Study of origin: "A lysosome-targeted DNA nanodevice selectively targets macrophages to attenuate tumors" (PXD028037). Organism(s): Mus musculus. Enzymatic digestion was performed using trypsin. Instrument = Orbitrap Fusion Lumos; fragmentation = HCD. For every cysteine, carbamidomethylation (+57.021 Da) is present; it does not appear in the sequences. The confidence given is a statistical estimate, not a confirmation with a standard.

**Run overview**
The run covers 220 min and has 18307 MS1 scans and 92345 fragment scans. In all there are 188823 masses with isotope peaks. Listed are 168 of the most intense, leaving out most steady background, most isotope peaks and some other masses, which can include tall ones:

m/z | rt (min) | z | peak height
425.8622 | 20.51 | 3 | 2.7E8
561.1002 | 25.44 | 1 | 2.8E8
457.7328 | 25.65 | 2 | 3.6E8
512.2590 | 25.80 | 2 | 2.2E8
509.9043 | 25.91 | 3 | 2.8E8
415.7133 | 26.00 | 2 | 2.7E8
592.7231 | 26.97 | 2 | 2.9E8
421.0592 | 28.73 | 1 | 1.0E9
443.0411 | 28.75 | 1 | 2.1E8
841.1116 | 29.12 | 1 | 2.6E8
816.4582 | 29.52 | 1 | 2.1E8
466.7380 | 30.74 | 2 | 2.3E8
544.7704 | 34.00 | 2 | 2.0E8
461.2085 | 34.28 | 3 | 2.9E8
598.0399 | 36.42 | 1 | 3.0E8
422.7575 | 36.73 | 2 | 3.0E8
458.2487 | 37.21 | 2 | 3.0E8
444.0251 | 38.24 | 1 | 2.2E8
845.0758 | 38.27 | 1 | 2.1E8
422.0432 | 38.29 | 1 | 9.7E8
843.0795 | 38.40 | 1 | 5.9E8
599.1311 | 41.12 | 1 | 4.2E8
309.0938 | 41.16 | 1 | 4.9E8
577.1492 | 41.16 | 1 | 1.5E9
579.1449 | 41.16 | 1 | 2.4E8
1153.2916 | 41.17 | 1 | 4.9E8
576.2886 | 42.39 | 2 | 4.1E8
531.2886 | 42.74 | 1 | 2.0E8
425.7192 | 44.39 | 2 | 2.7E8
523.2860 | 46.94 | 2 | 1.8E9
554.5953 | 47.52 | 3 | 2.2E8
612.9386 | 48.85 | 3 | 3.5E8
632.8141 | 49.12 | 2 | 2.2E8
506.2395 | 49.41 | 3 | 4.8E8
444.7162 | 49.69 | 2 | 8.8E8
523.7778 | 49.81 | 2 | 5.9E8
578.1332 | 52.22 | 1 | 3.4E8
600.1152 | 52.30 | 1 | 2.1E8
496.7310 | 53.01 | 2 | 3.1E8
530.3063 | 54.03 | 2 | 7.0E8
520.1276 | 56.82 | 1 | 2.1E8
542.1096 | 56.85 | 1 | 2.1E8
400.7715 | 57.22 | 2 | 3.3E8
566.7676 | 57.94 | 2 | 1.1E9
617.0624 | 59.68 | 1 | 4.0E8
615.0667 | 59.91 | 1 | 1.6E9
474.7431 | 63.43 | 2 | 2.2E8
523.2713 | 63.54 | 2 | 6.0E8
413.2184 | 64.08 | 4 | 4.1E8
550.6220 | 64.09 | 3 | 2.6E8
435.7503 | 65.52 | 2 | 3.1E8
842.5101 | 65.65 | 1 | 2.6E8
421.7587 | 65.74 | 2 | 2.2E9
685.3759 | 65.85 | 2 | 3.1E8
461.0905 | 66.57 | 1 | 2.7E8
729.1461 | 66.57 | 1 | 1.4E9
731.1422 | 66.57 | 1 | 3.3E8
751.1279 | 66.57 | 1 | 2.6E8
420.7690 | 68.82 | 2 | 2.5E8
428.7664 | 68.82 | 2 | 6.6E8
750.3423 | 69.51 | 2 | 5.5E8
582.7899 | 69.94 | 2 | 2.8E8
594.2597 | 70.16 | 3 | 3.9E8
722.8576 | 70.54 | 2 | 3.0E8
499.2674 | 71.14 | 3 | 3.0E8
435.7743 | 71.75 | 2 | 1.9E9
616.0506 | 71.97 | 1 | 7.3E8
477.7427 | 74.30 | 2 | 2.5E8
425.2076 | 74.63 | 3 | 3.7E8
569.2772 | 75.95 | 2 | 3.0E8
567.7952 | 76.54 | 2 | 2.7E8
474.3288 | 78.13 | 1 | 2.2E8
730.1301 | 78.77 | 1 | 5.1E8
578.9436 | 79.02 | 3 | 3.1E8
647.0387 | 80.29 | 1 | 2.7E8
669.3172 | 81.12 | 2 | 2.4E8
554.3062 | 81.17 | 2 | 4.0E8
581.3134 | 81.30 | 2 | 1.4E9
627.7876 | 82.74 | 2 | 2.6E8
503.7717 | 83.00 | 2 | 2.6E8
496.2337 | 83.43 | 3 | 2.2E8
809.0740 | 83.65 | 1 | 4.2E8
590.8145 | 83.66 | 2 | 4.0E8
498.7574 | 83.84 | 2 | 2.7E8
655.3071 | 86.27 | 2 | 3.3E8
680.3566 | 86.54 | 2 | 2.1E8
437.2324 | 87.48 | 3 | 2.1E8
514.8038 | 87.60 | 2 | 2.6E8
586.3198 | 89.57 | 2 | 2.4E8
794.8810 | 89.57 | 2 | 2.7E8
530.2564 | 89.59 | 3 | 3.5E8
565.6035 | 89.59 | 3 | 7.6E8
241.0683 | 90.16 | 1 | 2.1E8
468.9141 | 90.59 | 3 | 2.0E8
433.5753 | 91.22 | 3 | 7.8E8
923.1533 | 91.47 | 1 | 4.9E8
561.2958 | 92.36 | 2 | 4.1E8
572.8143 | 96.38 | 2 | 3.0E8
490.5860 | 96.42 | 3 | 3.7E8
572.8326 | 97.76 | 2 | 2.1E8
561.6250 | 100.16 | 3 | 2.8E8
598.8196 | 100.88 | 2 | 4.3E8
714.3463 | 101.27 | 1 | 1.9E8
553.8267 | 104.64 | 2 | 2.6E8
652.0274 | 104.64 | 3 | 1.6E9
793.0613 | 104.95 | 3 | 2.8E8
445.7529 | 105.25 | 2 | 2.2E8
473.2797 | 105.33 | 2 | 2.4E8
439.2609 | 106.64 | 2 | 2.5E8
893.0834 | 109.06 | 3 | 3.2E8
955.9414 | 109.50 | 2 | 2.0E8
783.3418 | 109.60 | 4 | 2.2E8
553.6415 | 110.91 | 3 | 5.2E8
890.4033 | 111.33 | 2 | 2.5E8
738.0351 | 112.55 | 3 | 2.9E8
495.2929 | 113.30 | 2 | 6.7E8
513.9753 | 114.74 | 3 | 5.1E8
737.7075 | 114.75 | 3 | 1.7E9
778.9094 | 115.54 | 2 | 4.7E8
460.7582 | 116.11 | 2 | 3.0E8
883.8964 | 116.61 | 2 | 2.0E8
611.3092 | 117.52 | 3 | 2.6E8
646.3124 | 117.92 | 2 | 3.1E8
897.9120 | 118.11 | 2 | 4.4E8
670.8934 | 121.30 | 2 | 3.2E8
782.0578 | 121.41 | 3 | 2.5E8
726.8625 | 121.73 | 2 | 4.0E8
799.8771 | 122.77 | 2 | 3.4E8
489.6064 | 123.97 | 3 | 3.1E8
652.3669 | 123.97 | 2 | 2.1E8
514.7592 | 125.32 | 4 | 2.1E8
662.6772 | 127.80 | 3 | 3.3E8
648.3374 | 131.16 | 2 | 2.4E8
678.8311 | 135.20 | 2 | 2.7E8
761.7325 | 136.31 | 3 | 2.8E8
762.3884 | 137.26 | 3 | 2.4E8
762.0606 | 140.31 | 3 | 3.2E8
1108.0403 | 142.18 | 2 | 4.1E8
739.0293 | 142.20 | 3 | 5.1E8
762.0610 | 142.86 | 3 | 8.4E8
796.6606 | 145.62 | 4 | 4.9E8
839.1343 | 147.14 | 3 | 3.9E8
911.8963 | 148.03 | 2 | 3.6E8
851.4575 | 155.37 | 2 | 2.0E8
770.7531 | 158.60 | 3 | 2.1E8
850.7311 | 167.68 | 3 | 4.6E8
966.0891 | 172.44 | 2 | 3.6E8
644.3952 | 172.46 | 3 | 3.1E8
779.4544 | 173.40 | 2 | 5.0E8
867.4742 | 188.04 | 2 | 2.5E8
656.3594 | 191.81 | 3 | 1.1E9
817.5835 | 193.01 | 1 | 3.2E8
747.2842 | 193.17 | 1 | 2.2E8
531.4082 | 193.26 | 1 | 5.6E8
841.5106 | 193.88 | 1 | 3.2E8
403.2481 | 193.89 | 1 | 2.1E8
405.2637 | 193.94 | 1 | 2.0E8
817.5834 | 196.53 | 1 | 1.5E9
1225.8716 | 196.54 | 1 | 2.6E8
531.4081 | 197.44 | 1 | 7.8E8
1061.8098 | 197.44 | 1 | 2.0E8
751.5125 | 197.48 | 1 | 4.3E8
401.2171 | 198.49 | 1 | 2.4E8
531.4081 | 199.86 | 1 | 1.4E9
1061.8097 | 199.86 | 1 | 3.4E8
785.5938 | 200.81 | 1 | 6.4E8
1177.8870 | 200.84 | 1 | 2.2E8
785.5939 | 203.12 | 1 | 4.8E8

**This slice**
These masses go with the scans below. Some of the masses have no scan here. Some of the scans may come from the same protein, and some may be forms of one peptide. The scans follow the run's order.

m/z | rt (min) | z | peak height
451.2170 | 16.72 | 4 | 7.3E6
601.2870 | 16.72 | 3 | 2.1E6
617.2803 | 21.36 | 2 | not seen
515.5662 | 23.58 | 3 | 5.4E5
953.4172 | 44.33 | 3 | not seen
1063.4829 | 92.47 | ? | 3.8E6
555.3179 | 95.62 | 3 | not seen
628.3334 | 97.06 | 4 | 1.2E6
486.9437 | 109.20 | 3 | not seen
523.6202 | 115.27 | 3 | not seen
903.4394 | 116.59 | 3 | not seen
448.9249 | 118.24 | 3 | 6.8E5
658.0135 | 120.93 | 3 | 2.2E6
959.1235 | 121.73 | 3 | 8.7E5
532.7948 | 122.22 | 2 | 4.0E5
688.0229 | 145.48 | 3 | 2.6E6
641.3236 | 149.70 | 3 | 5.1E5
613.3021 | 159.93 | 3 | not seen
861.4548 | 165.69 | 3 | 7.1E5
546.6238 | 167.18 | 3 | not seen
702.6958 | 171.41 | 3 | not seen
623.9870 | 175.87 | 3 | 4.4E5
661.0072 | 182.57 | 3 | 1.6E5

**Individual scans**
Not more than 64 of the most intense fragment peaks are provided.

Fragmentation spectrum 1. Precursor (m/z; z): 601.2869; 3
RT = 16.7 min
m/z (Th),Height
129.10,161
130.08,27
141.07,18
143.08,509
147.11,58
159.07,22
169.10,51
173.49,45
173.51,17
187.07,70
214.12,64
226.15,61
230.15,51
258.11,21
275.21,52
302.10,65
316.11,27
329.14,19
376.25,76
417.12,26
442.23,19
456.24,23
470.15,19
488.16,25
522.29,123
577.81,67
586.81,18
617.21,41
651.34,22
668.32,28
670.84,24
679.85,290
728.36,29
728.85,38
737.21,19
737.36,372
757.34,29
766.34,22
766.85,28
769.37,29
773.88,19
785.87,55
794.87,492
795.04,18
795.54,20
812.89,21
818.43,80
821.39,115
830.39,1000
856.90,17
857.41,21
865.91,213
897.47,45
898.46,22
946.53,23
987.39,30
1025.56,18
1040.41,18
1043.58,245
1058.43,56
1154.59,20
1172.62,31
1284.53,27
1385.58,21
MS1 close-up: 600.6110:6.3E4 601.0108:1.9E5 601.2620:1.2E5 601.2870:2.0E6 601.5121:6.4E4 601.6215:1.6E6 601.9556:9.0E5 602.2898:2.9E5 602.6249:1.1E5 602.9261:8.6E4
Interpretation: AAADDGEEPKSEPETKK
Reliability: 99%
Ions assigned:
y1: 147.11
y2: 275.21
y3: 376.25
y7: 818.43
y8: 946.53
y9: 1043.58
y9(2+): 522.29
y10: 1172.62
y10(2+): 586.81
y11(2+): 651.34
y12(2+): 679.85
y13(2+): 737.36
y14(2+): 794.87
y15(2+): 830.39
y16(2+): 865.91
b2: 143.08
b3: 214.12
b4: 329.14
y1-H2O: 129.10
y1-NH3: 130.08
y9-H2O: 1025.56
y10-H2O: 1154.59
y10-H2O(2+): 577.81
y12-H2O(2+): 670.84
y13-H2O(2+): 728.36
y13-NH3(2+): 728.85
y14-H2O(2+): 785.87
y15-H2O(2+): 821.39
y16-H2O(2+): 856.90
int. AD: 187.07
int. PK: 226.15
int. TK: 230.15
int. AAD: 258.11
int. ADD: 302.10
int. GEE: 316.11
int. DDGE: 417.12
int. EPKS: 442.23
int. PETK: 456.24
int. PKSEPE: 668.32

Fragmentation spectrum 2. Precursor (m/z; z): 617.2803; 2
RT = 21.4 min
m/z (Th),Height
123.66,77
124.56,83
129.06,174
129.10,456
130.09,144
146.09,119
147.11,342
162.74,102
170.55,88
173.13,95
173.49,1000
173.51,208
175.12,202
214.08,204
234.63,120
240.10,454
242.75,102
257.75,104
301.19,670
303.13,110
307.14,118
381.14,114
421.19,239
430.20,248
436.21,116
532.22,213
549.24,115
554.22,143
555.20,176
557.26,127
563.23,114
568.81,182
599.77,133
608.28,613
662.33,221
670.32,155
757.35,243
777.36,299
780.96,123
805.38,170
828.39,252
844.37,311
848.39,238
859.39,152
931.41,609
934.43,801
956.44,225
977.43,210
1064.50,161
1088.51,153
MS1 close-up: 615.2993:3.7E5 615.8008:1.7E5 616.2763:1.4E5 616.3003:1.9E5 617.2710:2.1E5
Interpretation: QQEADIQNCK
Reliability: 99%
Ions assigned:
y1: 147.11
y2: 307.14
y3: 421.19
y4: 549.24
y5: 662.33
y6: 777.36
y7: 848.39
y8: 977.43
y1-H2O: 129.10
y1-NH3: 130.09
y4-NH3: 532.22
b2-NH3: 240.10
b5-H2O: 554.22
b5-NH3: 555.20
prec-H2O(2+): 608.28

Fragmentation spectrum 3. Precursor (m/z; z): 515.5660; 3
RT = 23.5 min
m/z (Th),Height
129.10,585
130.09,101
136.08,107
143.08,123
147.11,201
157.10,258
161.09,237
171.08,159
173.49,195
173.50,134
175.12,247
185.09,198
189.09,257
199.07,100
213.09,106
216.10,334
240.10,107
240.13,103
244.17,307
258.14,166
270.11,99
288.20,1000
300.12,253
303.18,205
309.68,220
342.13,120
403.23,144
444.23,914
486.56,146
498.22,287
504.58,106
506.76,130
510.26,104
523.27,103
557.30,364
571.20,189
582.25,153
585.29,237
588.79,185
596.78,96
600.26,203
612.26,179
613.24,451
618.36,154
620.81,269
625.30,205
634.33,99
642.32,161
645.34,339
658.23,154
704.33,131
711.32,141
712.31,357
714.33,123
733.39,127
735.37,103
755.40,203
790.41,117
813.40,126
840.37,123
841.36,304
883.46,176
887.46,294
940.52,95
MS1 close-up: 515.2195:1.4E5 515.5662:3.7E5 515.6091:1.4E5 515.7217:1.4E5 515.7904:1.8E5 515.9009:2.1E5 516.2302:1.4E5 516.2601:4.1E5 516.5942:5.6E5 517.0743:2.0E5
Interpretation: SPDNEDPGDSKDIR
Reliability: 99%
Ions assigned:
y1: 175.12
y2: 288.20
y3: 403.23
y5: 618.36
y5(2+): 309.68
y6: 733.39
y7: 790.41
y8: 887.46
y8(2+): 444.23
b2: 185.09
b3: 300.12
b6: 658.23
a2: 157.10
int. DPG: 270.11
int. EDP: 342.13
int. PDNED: 571.20
int. PGDSKD: 600.26

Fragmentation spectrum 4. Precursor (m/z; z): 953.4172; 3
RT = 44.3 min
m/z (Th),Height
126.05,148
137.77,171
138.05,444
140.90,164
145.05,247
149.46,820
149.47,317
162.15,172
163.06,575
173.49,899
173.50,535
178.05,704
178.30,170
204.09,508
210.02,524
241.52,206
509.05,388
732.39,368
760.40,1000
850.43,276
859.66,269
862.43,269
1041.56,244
Interpretation: unknown

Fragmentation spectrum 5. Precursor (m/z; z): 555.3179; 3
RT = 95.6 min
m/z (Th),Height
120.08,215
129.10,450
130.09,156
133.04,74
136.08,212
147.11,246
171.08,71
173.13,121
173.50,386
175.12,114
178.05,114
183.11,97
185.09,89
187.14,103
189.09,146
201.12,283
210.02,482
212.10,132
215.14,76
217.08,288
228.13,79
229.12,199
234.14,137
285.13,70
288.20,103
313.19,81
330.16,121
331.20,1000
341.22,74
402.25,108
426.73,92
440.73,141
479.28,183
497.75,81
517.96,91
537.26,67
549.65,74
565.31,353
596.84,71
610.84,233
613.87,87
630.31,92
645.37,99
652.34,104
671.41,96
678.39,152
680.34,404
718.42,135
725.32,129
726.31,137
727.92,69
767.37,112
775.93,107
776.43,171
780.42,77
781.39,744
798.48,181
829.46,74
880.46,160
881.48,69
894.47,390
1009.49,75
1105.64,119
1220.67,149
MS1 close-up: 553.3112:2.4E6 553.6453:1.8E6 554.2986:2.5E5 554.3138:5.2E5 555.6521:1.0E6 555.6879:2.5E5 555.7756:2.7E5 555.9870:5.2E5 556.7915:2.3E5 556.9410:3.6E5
Interpretation: LDSGKELHINLIPSK
Reliability: 99%
Ions assigned:
y1: 147.11
y2: 234.14
y3: 331.20
y6: 671.41
y13(2+): 718.42
y13(3+): 479.28
y14(2+): 775.93
b2: 229.12
b6: 630.31
b8: 880.46
b8(2+): 440.73
b11: 1220.67
b11(2+): 610.84
y1-H2O: 129.10
y1-NH3: 130.09
y3-H2O: 313.19
a2: 201.12
prec-NH3(3+): 549.65
int. INL: 341.22
y14(2+)+i: 776.43
Further peaks fit a co-eluting peptide: TDLTDYLNR/2 at m/z 555.78, with y1 175.12, b2 217.08, b3 330.16, y3 402.25, y4 565.31, y5 680.34, y6 781.39, y7 894.47, y8 1009.49

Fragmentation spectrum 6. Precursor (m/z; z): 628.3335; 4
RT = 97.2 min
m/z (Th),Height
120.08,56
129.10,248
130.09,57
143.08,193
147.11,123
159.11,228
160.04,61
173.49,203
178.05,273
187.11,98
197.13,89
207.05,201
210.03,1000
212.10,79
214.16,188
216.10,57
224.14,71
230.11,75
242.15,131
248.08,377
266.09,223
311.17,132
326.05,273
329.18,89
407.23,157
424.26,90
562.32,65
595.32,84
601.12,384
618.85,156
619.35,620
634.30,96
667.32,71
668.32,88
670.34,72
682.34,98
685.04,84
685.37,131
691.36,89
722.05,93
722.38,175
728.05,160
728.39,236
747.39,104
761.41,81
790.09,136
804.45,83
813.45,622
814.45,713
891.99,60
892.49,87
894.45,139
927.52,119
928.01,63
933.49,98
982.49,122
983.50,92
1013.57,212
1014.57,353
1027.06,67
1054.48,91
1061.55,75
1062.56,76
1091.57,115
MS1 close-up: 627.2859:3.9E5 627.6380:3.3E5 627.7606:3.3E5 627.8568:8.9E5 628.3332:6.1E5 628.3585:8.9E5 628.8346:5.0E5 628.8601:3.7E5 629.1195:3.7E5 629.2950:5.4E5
Interpretation: AASVEAQAHTELLKQELESSQLK
Reliability: 99%
Ions assigned:
y1: 147.11
y5: 562.32
y6: 691.36
y7: 804.45
y8: 933.49
y9: 1061.55
y10(2+): 595.32
y15(2+): 891.99
y16(2+): 927.52
y18(2+): 1027.06
y18(3+): 685.04
y19(2+): 1091.57
y19(3+): 728.05
y21(3+): 790.09
b2: 143.08
b3: 230.11
b4: 329.18
y1-H2O: 129.10
y1-NH3: 130.09
y14-H2O(2+): 814.45
b3-H2O: 212.10
b4-H2O: 311.17
y18(3+)+i: 685.37
y19(3+)+i: 728.39
y15(2+)+i: 892.49
y9+i: 1062.56

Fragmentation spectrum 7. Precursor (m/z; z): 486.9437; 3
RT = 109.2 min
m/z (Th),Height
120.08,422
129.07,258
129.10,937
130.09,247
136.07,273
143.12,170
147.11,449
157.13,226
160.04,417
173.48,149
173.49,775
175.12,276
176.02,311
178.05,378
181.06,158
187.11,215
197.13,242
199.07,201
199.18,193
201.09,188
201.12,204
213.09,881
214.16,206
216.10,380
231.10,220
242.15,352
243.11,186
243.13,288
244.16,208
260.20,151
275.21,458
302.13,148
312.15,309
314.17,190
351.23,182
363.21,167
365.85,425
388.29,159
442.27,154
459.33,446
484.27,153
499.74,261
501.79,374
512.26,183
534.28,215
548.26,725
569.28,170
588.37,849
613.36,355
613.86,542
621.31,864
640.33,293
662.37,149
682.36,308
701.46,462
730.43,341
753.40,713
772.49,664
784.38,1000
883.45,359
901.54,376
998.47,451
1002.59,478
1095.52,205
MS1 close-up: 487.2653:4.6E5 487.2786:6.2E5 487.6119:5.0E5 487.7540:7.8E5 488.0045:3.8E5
Interpretation: TNQLTEALEAIKK
Reliability: 99%
Ions assigned:
y1: 147.11
y2: 275.21
y3: 388.29
y4: 459.33
y5: 588.37
y6: 701.46
y6(2+): 351.23
y7: 772.49
y8: 901.54
y9: 1002.59
y9(2+): 501.79
b2: 216.10
y1-H2O: 129.10
y1-NH3: 130.09
y8-H2O(2+): 442.27
y11-H2O(2+): 613.36
y11-NH3(2+): 613.86
b2-NH3: 199.07
int. TEA: 302.13
int. EAL: 314.17
Further peaks fit a co-eluting peptide: GFGHIGIAVPDVYSACKR/4 at m/z 487.50, with y1 175.12, b5 512.26, y4 534.28, b6 569.28, y5 621.31, b7 682.36, b8 753.40, y6 784.38, y7 883.45, y8 998.47, y9 1095.52

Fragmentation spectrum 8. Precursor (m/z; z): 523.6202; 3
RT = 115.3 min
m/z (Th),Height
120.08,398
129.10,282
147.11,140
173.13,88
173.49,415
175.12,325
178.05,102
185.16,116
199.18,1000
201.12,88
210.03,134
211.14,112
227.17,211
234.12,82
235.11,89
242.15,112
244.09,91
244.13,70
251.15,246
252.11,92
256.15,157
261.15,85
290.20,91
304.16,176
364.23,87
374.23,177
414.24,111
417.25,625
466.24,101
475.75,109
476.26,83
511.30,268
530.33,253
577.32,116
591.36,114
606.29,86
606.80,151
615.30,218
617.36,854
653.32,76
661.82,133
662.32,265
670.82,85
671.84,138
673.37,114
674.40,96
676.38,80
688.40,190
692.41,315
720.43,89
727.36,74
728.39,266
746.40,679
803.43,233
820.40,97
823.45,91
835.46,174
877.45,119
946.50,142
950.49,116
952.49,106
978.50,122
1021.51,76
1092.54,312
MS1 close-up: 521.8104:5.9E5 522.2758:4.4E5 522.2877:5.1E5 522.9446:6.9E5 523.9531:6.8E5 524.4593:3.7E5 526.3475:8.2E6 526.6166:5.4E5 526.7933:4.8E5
Interpretation: IILHNTMESLLER
Reliability: 99%
Ions assigned:
y1: 175.12
y2: 304.16
y3: 417.25
y4: 530.33
y5: 617.36
y6: 746.40
y7: 877.45
y8: 978.50
y9: 1092.54
y10(2+): 615.30
y11(2+): 671.84
y12(2+): 728.39
b2: 227.17
b5: 591.36
b6: 692.41
b7: 823.45
b8: 952.49
y10-H2O(2+): 606.29
b6-H2O: 674.40
b9-H2O: 1021.51
a2: 199.18
int. SL-CO: 173.13
int. SL: 201.12
int. LH: 251.15
int. HN: 252.11
int. ILH: 364.23
int. LHNT: 466.24

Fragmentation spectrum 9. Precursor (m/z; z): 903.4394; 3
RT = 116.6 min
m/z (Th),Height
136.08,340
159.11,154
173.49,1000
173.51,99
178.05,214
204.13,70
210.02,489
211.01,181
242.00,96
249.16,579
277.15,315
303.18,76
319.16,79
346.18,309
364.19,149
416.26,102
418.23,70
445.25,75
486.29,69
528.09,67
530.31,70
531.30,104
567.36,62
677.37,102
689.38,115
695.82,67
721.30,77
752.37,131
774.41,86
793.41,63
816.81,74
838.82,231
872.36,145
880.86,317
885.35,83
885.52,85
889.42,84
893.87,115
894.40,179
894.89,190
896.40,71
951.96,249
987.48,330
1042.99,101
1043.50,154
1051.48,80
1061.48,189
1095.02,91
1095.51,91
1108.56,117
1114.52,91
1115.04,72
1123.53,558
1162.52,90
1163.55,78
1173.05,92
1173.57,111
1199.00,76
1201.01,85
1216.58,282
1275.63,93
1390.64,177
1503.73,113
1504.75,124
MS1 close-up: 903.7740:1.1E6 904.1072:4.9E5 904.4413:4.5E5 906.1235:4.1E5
Interpretation: YISVGSQADANVIDLTGDDKDDLQR
Reliability: 99%
Ions assigned:
y2: 303.18
y3: 416.26
y4: 531.30
y6: 774.41
y9: 1061.48
y10: 1162.52
y11: 1275.63
y12: 1390.64
y12(2+): 695.82
y13: 1503.73
y13(2+): 752.37
y17(2+): 951.96
y18(2+): 987.48
y20(2+): 1095.02
y21(2+): 1123.53
y22(2+): 1173.05
y23(2+): 1216.58
b2: 277.15
b3: 364.19
y19-NH3(2+): 1042.99
y21-H2O(2+): 1114.52
b3-H2O: 346.18
b4-H2O: 445.25
a2: 249.16
imm. Y: 136.08
y19-NH3(2+)+i: 1043.50

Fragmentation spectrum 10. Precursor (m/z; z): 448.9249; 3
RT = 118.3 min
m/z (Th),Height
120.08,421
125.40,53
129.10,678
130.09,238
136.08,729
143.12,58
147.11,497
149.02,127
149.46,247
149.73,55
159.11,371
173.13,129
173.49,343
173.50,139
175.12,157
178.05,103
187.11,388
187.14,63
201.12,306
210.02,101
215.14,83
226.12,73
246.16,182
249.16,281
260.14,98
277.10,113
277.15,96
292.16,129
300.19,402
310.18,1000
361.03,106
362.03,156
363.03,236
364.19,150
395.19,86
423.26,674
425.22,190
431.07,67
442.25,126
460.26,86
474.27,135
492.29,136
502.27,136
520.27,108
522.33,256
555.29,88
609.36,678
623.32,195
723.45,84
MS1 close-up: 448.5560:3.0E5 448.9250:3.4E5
Interpretation: MKLYSLSVLYK
Reliability: 98%
Ions assigned:
y1: 147.11
y2: 310.18
y3: 423.26
y4: 522.33
y5: 609.36
b2: 260.14
b5: 623.32
y1-H2O: 129.10
y1-NH3: 130.09
y2-H2O: 292.16
int. LSV: 300.19
int. LYS: 364.19
imm. Y: 136.08

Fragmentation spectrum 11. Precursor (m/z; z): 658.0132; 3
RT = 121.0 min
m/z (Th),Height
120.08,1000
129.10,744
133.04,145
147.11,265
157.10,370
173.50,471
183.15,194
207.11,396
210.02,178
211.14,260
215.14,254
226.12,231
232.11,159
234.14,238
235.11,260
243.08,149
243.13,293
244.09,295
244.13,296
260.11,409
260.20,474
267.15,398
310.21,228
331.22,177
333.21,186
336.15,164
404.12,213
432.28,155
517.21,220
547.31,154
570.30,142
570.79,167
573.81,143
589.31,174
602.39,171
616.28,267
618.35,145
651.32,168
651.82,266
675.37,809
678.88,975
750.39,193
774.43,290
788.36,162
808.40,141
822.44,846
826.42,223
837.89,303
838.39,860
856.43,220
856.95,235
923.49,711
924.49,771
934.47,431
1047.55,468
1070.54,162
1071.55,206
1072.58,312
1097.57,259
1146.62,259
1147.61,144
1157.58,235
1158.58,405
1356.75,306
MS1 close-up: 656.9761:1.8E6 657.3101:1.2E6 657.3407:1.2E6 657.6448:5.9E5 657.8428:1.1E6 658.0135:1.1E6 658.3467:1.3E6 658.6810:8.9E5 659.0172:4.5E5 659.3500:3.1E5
Interpretation: VCENIPIVLCGN(deam)KVDIK
Reliability: 98%
Ions assigned:
y1: 147.11
y2: 260.20
y5: 602.39
y7: 774.43
y8: 934.47
y9: 1047.55
y10: 1146.62
y10(2+): 573.81
y12: 1356.75
y12(2+): 678.88
b2: 260.11
b5: 616.28
b7: 826.42
y1-H2O: 129.10
b7-H2O: 808.40
a2: 232.11
int. PIV: 310.21
int. CEN: 404.12
int. CENI: 517.21
imm. C(cam): 133.04

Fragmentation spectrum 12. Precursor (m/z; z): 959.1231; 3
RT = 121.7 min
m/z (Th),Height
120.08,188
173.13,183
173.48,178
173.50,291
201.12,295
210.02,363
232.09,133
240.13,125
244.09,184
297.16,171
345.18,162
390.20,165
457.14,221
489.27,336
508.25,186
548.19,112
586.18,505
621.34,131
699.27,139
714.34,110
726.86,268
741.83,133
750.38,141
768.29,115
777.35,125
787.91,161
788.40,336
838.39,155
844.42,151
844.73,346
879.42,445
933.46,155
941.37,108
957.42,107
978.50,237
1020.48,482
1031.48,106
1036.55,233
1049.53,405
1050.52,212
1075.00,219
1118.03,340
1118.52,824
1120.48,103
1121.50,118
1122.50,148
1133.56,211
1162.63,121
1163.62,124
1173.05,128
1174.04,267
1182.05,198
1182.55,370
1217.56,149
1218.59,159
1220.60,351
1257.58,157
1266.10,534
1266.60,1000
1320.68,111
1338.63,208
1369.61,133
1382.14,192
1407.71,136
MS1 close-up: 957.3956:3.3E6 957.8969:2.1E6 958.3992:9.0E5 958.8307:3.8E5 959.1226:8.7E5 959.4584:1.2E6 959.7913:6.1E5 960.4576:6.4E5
Interpretation: ISGSPAQSSCQVEHSSALAVEELGFER
Reliability: 99%
Ions assigned:
y4: 508.25
y5: 621.34
y6: 750.38
y7: 879.42
y8: 978.50
y9: 1049.53
y10: 1162.63
y12: 1320.68
y13: 1407.71
y20(2+): 1118.03
y21(2+): 1182.05
y22(2+): 1217.56
y23(2+): 1266.10
b2: 201.12
b4: 345.18
y21-H2O(2+): 1173.05
y23-NH3(2+): 1257.58
b3-H2O: 240.13
b10-H2O: 957.42
a2: 173.13
int. SGS: 232.09
int. PAQ: 297.16
imm. F: 120.08
y20(2+)+i: 1118.52
y21(2+)+i: 1182.55
y23(2+)+i: 1266.60

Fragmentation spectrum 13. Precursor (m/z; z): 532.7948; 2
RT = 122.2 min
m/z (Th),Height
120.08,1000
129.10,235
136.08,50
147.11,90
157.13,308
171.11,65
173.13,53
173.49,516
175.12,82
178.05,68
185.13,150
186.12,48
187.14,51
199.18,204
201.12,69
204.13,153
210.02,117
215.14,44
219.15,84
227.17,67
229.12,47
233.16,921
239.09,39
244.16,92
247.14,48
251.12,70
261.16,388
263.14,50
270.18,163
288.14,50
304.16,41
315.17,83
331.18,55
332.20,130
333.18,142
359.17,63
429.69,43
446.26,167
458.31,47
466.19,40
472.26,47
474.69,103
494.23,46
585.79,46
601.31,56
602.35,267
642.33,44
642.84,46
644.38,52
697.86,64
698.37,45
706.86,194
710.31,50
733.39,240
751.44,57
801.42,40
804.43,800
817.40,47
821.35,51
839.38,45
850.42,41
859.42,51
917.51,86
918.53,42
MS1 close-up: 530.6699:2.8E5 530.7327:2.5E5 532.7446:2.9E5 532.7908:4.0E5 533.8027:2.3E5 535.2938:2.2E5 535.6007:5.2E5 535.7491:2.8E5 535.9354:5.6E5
Interpretation: FLAMGVLEGK
Reliability: 99%
Ions assigned:
y1: 147.11
y2: 204.13
y3: 333.18
y4: 446.26
y6: 602.35
y7: 733.39
y8: 804.43
y9: 917.51
b2: 261.16
b3: 332.20
y1-H2O: 129.10
y2-H2O: 186.12
y3-H2O: 315.17
b6-H2O: 601.31
a2: 233.16
int. LA-CO: 157.13
int. LA: 185.13
int. GVL: 270.18
int. MGV: 288.14
int. AMGV: 359.17
imm. F: 120.08

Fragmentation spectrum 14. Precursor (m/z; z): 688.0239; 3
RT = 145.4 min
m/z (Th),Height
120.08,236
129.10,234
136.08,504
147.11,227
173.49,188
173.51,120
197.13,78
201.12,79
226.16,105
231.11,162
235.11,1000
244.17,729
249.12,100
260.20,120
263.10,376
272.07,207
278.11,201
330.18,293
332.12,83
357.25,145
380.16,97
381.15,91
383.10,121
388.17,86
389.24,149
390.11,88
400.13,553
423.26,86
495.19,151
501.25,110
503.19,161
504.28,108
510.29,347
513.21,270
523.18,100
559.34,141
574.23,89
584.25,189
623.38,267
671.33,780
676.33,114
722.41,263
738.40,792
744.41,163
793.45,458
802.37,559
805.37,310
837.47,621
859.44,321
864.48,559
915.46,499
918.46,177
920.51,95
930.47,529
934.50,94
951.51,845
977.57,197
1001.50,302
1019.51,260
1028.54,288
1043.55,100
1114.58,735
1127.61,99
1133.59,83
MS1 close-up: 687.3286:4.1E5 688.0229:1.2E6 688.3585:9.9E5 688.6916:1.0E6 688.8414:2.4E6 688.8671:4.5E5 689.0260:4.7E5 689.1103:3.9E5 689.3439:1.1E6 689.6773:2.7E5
Interpretation: KFLDGDELTLADCNLLPK
Reliability: 99%
Ions assigned:
y1: 147.11
y2: 244.17
y3: 357.25
y6: 744.41
y7: 859.44
y8: 930.47
y9: 1043.55
b4: 504.28
b6: 676.33
b7: 805.37
b8: 918.46
b9: 1019.51
y1-H2O: 129.10
y2-H2O: 226.16
b9-H2O: 1001.50
b9-H2O(2+): 501.25
b10-H2O: 1114.58
int. CNL: 388.17
int. DCN: 390.11
int. DCNL: 503.19
imm. F: 120.08
Further peaks fit a co-eluting peptide: FTVLLMPNGPMR/2 at m/z 688.37, with b2 249.12, y6 671.33, y7 802.37, y8 915.46, y9 1028.54, y10 1127.61

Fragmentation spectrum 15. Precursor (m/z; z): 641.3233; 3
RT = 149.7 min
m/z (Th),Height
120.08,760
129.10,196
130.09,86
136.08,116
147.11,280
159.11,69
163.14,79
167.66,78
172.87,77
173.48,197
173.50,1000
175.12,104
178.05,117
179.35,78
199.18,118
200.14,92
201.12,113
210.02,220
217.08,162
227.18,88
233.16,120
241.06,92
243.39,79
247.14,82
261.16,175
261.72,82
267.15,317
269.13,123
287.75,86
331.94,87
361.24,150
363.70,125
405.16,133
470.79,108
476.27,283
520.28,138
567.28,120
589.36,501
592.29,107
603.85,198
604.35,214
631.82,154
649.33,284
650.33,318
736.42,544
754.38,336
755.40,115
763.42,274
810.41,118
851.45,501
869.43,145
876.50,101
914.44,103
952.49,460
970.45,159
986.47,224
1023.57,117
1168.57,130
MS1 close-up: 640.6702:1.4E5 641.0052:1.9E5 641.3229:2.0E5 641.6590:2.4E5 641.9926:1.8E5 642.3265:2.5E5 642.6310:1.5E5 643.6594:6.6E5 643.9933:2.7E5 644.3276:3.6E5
Interpretation: KGAPAEEAEFYDPLKEK
Reliability: 25%
Lower-ranked matches: anything else, 75%
Ions assigned:
y1: 147.11
y8(2+): 520.28
y9: 1168.57
b8: 754.38
y1-H2O: 129.10
y1-NH3: 130.09
b3-H2O(2+): 120.08
b6-NH3(2+): 269.13
imm. Y: 136.08

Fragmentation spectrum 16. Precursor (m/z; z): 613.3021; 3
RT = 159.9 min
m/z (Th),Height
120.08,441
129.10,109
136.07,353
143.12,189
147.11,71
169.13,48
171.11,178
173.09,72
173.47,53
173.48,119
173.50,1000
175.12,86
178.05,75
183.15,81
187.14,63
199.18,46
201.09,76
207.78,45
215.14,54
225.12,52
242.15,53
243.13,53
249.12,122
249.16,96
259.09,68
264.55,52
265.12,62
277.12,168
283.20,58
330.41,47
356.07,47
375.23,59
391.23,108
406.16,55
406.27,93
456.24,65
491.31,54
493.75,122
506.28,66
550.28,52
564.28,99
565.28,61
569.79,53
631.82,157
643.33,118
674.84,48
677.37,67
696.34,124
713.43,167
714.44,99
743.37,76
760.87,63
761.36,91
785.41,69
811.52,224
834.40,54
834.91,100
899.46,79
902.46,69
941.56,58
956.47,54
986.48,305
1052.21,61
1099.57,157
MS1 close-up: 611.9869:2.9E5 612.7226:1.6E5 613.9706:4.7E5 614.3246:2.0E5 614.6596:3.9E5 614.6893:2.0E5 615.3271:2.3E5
Interpretation: VAFEEYISNAAHMLSR
Reliability: 99%
Ions assigned:
y1: 175.12
y3: 375.23
y4: 506.28
y5: 643.33
y7: 785.41
y8: 899.46
y9: 986.48
y9(2+): 493.75
y10: 1099.57
y10(2+): 550.28
y11(2+): 631.82
y12(2+): 696.34
y13(2+): 760.87
y14(2+): 834.40
b2: 171.11
a2: 143.12
int. FEE: 406.16
imm. F: 120.08
imm. Y: 136.07
y14(2+)+i: 834.91

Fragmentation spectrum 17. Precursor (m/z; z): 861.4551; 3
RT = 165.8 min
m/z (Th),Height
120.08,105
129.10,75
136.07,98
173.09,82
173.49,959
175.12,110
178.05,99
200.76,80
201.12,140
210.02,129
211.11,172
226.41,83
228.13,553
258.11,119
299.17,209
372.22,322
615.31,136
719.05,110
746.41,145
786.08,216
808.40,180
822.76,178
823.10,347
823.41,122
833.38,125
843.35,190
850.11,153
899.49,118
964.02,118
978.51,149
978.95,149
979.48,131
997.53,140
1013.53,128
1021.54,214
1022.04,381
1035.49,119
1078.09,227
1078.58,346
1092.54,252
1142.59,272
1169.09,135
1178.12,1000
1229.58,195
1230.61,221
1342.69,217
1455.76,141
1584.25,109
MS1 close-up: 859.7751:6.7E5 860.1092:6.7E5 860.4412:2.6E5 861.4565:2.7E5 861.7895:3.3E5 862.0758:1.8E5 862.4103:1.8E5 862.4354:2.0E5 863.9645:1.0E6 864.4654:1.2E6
Against scan 8, this peptide measures about 1013.50 Da heavier. Shared peaks include that scan's y1, y6, y8, y9 and y10(2+).
Interpretation: VQAELDETKIILHNTMESLLER
Reliability: 99%
Ions assigned:
y1: 175.12
y6: 746.41
y8: 978.51
y9: 1092.54
y10: 1229.58
y10(2+): 615.31
y11: 1342.69
y12: 1455.76
y15(2+): 899.49
y16(2+): 964.02
y17(2+): 1021.54
y18(2+): 1078.09
y19(2+): 1142.59
y20(2+): 1178.12
b2: 228.13
b3: 299.17
y20-H2O(2+): 1169.09
b2-NH3: 211.11
int. SL: 201.12
y17(2+)+i: 1022.04

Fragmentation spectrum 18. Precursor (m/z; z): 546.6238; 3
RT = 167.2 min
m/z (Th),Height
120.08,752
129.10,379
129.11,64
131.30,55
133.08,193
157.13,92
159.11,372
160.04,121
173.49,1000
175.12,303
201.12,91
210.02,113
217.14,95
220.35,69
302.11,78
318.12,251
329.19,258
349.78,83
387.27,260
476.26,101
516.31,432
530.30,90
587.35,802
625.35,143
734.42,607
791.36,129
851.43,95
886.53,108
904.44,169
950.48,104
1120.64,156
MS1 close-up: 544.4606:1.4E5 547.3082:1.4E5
Interpretation: SKTMVDELFAEIVR
Reliability: 90%
Ions assigned:
y1: 175.12
y3: 387.27
y4: 516.31
y5: 587.35
y6: 734.42
b7: 791.36
b8: 904.44
imm. F: 120.08

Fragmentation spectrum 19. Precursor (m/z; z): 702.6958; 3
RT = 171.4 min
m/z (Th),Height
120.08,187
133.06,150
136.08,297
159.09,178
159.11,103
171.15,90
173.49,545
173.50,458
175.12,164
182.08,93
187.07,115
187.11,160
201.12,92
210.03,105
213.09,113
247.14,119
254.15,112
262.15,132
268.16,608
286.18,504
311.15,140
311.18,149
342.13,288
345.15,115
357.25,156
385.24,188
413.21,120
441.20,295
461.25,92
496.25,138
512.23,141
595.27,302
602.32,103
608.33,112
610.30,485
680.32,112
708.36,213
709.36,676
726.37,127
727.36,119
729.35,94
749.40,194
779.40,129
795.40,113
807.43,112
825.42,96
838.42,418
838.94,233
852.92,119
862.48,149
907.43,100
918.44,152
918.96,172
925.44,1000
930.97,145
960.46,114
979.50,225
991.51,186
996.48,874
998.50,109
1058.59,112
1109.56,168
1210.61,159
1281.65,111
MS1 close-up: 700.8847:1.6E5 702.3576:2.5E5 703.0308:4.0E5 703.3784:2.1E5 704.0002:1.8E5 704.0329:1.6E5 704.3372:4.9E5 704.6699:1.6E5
Interpretation: VSVVPDEVATIASEVNSFSR
Reliability: 99%
Ions assigned:
y1: 175.12
y2: 262.15
y4: 496.25
y5: 610.30
y6: 709.36
y8: 925.44
y9: 996.48
y10: 1109.56
y11: 1210.61
y12: 1281.65
b2: 187.11
b3: 286.18
b4: 385.24
b7: 726.37
y8-H2O: 907.43
y16-NH3(2+): 852.92
b3-H2O: 268.16
b7-H2O: 708.36
b8-H2O: 807.43
a2: 159.11
a4: 357.25
int. PD: 213.09
int. PDE: 342.13
int. VPDE: 441.20
int. PDEVA: 512.23
imm. F: 120.08

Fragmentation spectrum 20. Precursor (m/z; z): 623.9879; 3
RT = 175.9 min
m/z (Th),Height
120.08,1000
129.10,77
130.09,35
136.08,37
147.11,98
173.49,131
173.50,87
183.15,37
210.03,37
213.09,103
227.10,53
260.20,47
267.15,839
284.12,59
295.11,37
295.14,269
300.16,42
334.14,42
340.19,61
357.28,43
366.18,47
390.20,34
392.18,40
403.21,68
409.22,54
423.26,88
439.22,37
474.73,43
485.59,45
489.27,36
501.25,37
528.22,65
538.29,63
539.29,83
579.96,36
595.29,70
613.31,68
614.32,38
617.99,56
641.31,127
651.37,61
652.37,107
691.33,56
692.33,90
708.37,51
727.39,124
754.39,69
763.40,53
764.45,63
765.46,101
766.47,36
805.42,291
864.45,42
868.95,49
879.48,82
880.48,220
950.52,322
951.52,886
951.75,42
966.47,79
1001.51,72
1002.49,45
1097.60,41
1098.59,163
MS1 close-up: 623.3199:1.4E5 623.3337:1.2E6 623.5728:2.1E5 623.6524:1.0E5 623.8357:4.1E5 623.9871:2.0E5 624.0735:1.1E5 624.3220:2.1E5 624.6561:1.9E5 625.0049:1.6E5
Interpretation: QGFGELLQAVPLADSFR with a sodium ion in place of a proton (+21.982 Da) (unlocalised)
Reliability: 30%
Lower-ranked matches: anything else, 70%
Ions assigned:
y3: 409.22
y5: 595.29
y6: 708.37
y7: 805.42
y7(2+): 403.21
b9: 966.47
prec-H2O(3+): 617.99
int. LAD: 300.16
imm. F: 120.08

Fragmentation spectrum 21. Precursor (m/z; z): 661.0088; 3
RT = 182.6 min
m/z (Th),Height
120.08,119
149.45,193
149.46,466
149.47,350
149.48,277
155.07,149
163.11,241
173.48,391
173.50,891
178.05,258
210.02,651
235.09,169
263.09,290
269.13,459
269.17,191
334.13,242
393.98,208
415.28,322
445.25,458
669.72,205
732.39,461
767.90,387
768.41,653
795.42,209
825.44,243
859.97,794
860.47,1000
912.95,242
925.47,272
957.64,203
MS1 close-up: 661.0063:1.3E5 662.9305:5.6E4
Interpretation: unassigned

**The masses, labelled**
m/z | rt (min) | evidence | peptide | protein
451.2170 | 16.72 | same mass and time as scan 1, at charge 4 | AAADDGEEPKSEPETKK | Apex1
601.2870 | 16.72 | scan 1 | AAADDGEEPKSEPETKK | Apex1
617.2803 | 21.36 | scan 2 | QQEADIQNCK | Golgb1
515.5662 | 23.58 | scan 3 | SPDNEDPGDSKDIR | Golph3l
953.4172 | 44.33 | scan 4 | unknown | -
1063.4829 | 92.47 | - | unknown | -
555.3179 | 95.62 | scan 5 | LDSGKELHINLIPSK | Hsp90aa1
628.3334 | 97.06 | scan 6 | AASVEAQAHTELLKQELESSQLK | Golgb1
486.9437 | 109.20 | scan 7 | TNQLTEALEAIKK | Golgb1
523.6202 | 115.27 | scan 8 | IILHNTMESLLER | Ykt6
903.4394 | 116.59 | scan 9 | YISVGSQADANVIDLTGDDKDDLQR | Usp25
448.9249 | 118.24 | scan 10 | MKLYSLSVLYK | Ykt6
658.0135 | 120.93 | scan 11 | VCENIPIVLCGN(deam)KVDIK | Ran
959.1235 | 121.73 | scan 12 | ISGSPAQSSCQVEHSSALAVEELGFER | Mindy3
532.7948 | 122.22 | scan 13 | FLAMGVLEGK | Usp25
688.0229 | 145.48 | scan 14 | KFLDGDELTLADCNLLPK | Clic5 (or a close relative)
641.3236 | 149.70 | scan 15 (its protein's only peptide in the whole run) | KGAPAEEAEFYDPLKEK (only a guess) | Klhl23, if the peptide is right (rests on one peptide)
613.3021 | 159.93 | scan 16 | VAFEEYISNAAHMLSR | Trio
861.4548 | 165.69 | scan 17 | VQAELDETKIILHNTMESLLER | Ykt6
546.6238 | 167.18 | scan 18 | SKTMVDELFAEIVR | Rap2a
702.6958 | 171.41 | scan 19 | VSVVPDEVATIASEVNSFSR | Flad1
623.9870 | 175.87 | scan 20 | QGFGELLQAVPLADSFR + a sodium ion in place of a proton (+21.982 Da) (site open) (only a guess) | Apex1, if the peptide is right
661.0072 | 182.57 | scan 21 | unknown | -

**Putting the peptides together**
- Scans 2, 6 and 7: 3 peptides of Golgb1 protein (Golgb1, B2RWW2). These scans cover residues 1347-1369, 2332-2341 and 2426-2438 of its 3238 residues.
- Scans 8, 10 and 17: 3 peptides of Synaptobrevin homolog YKT6 (Ykt6, Q9CQW1). These scans cover residues 1-11 and 142-163 of its 198 residues.
- Scans 9 and 13: 2 peptides of Ubiquitin carboxyl-terminal hydrolase 25 (Usp25, P57080). These scans cover residues 80-104 and 303-312 of its 1055 residues.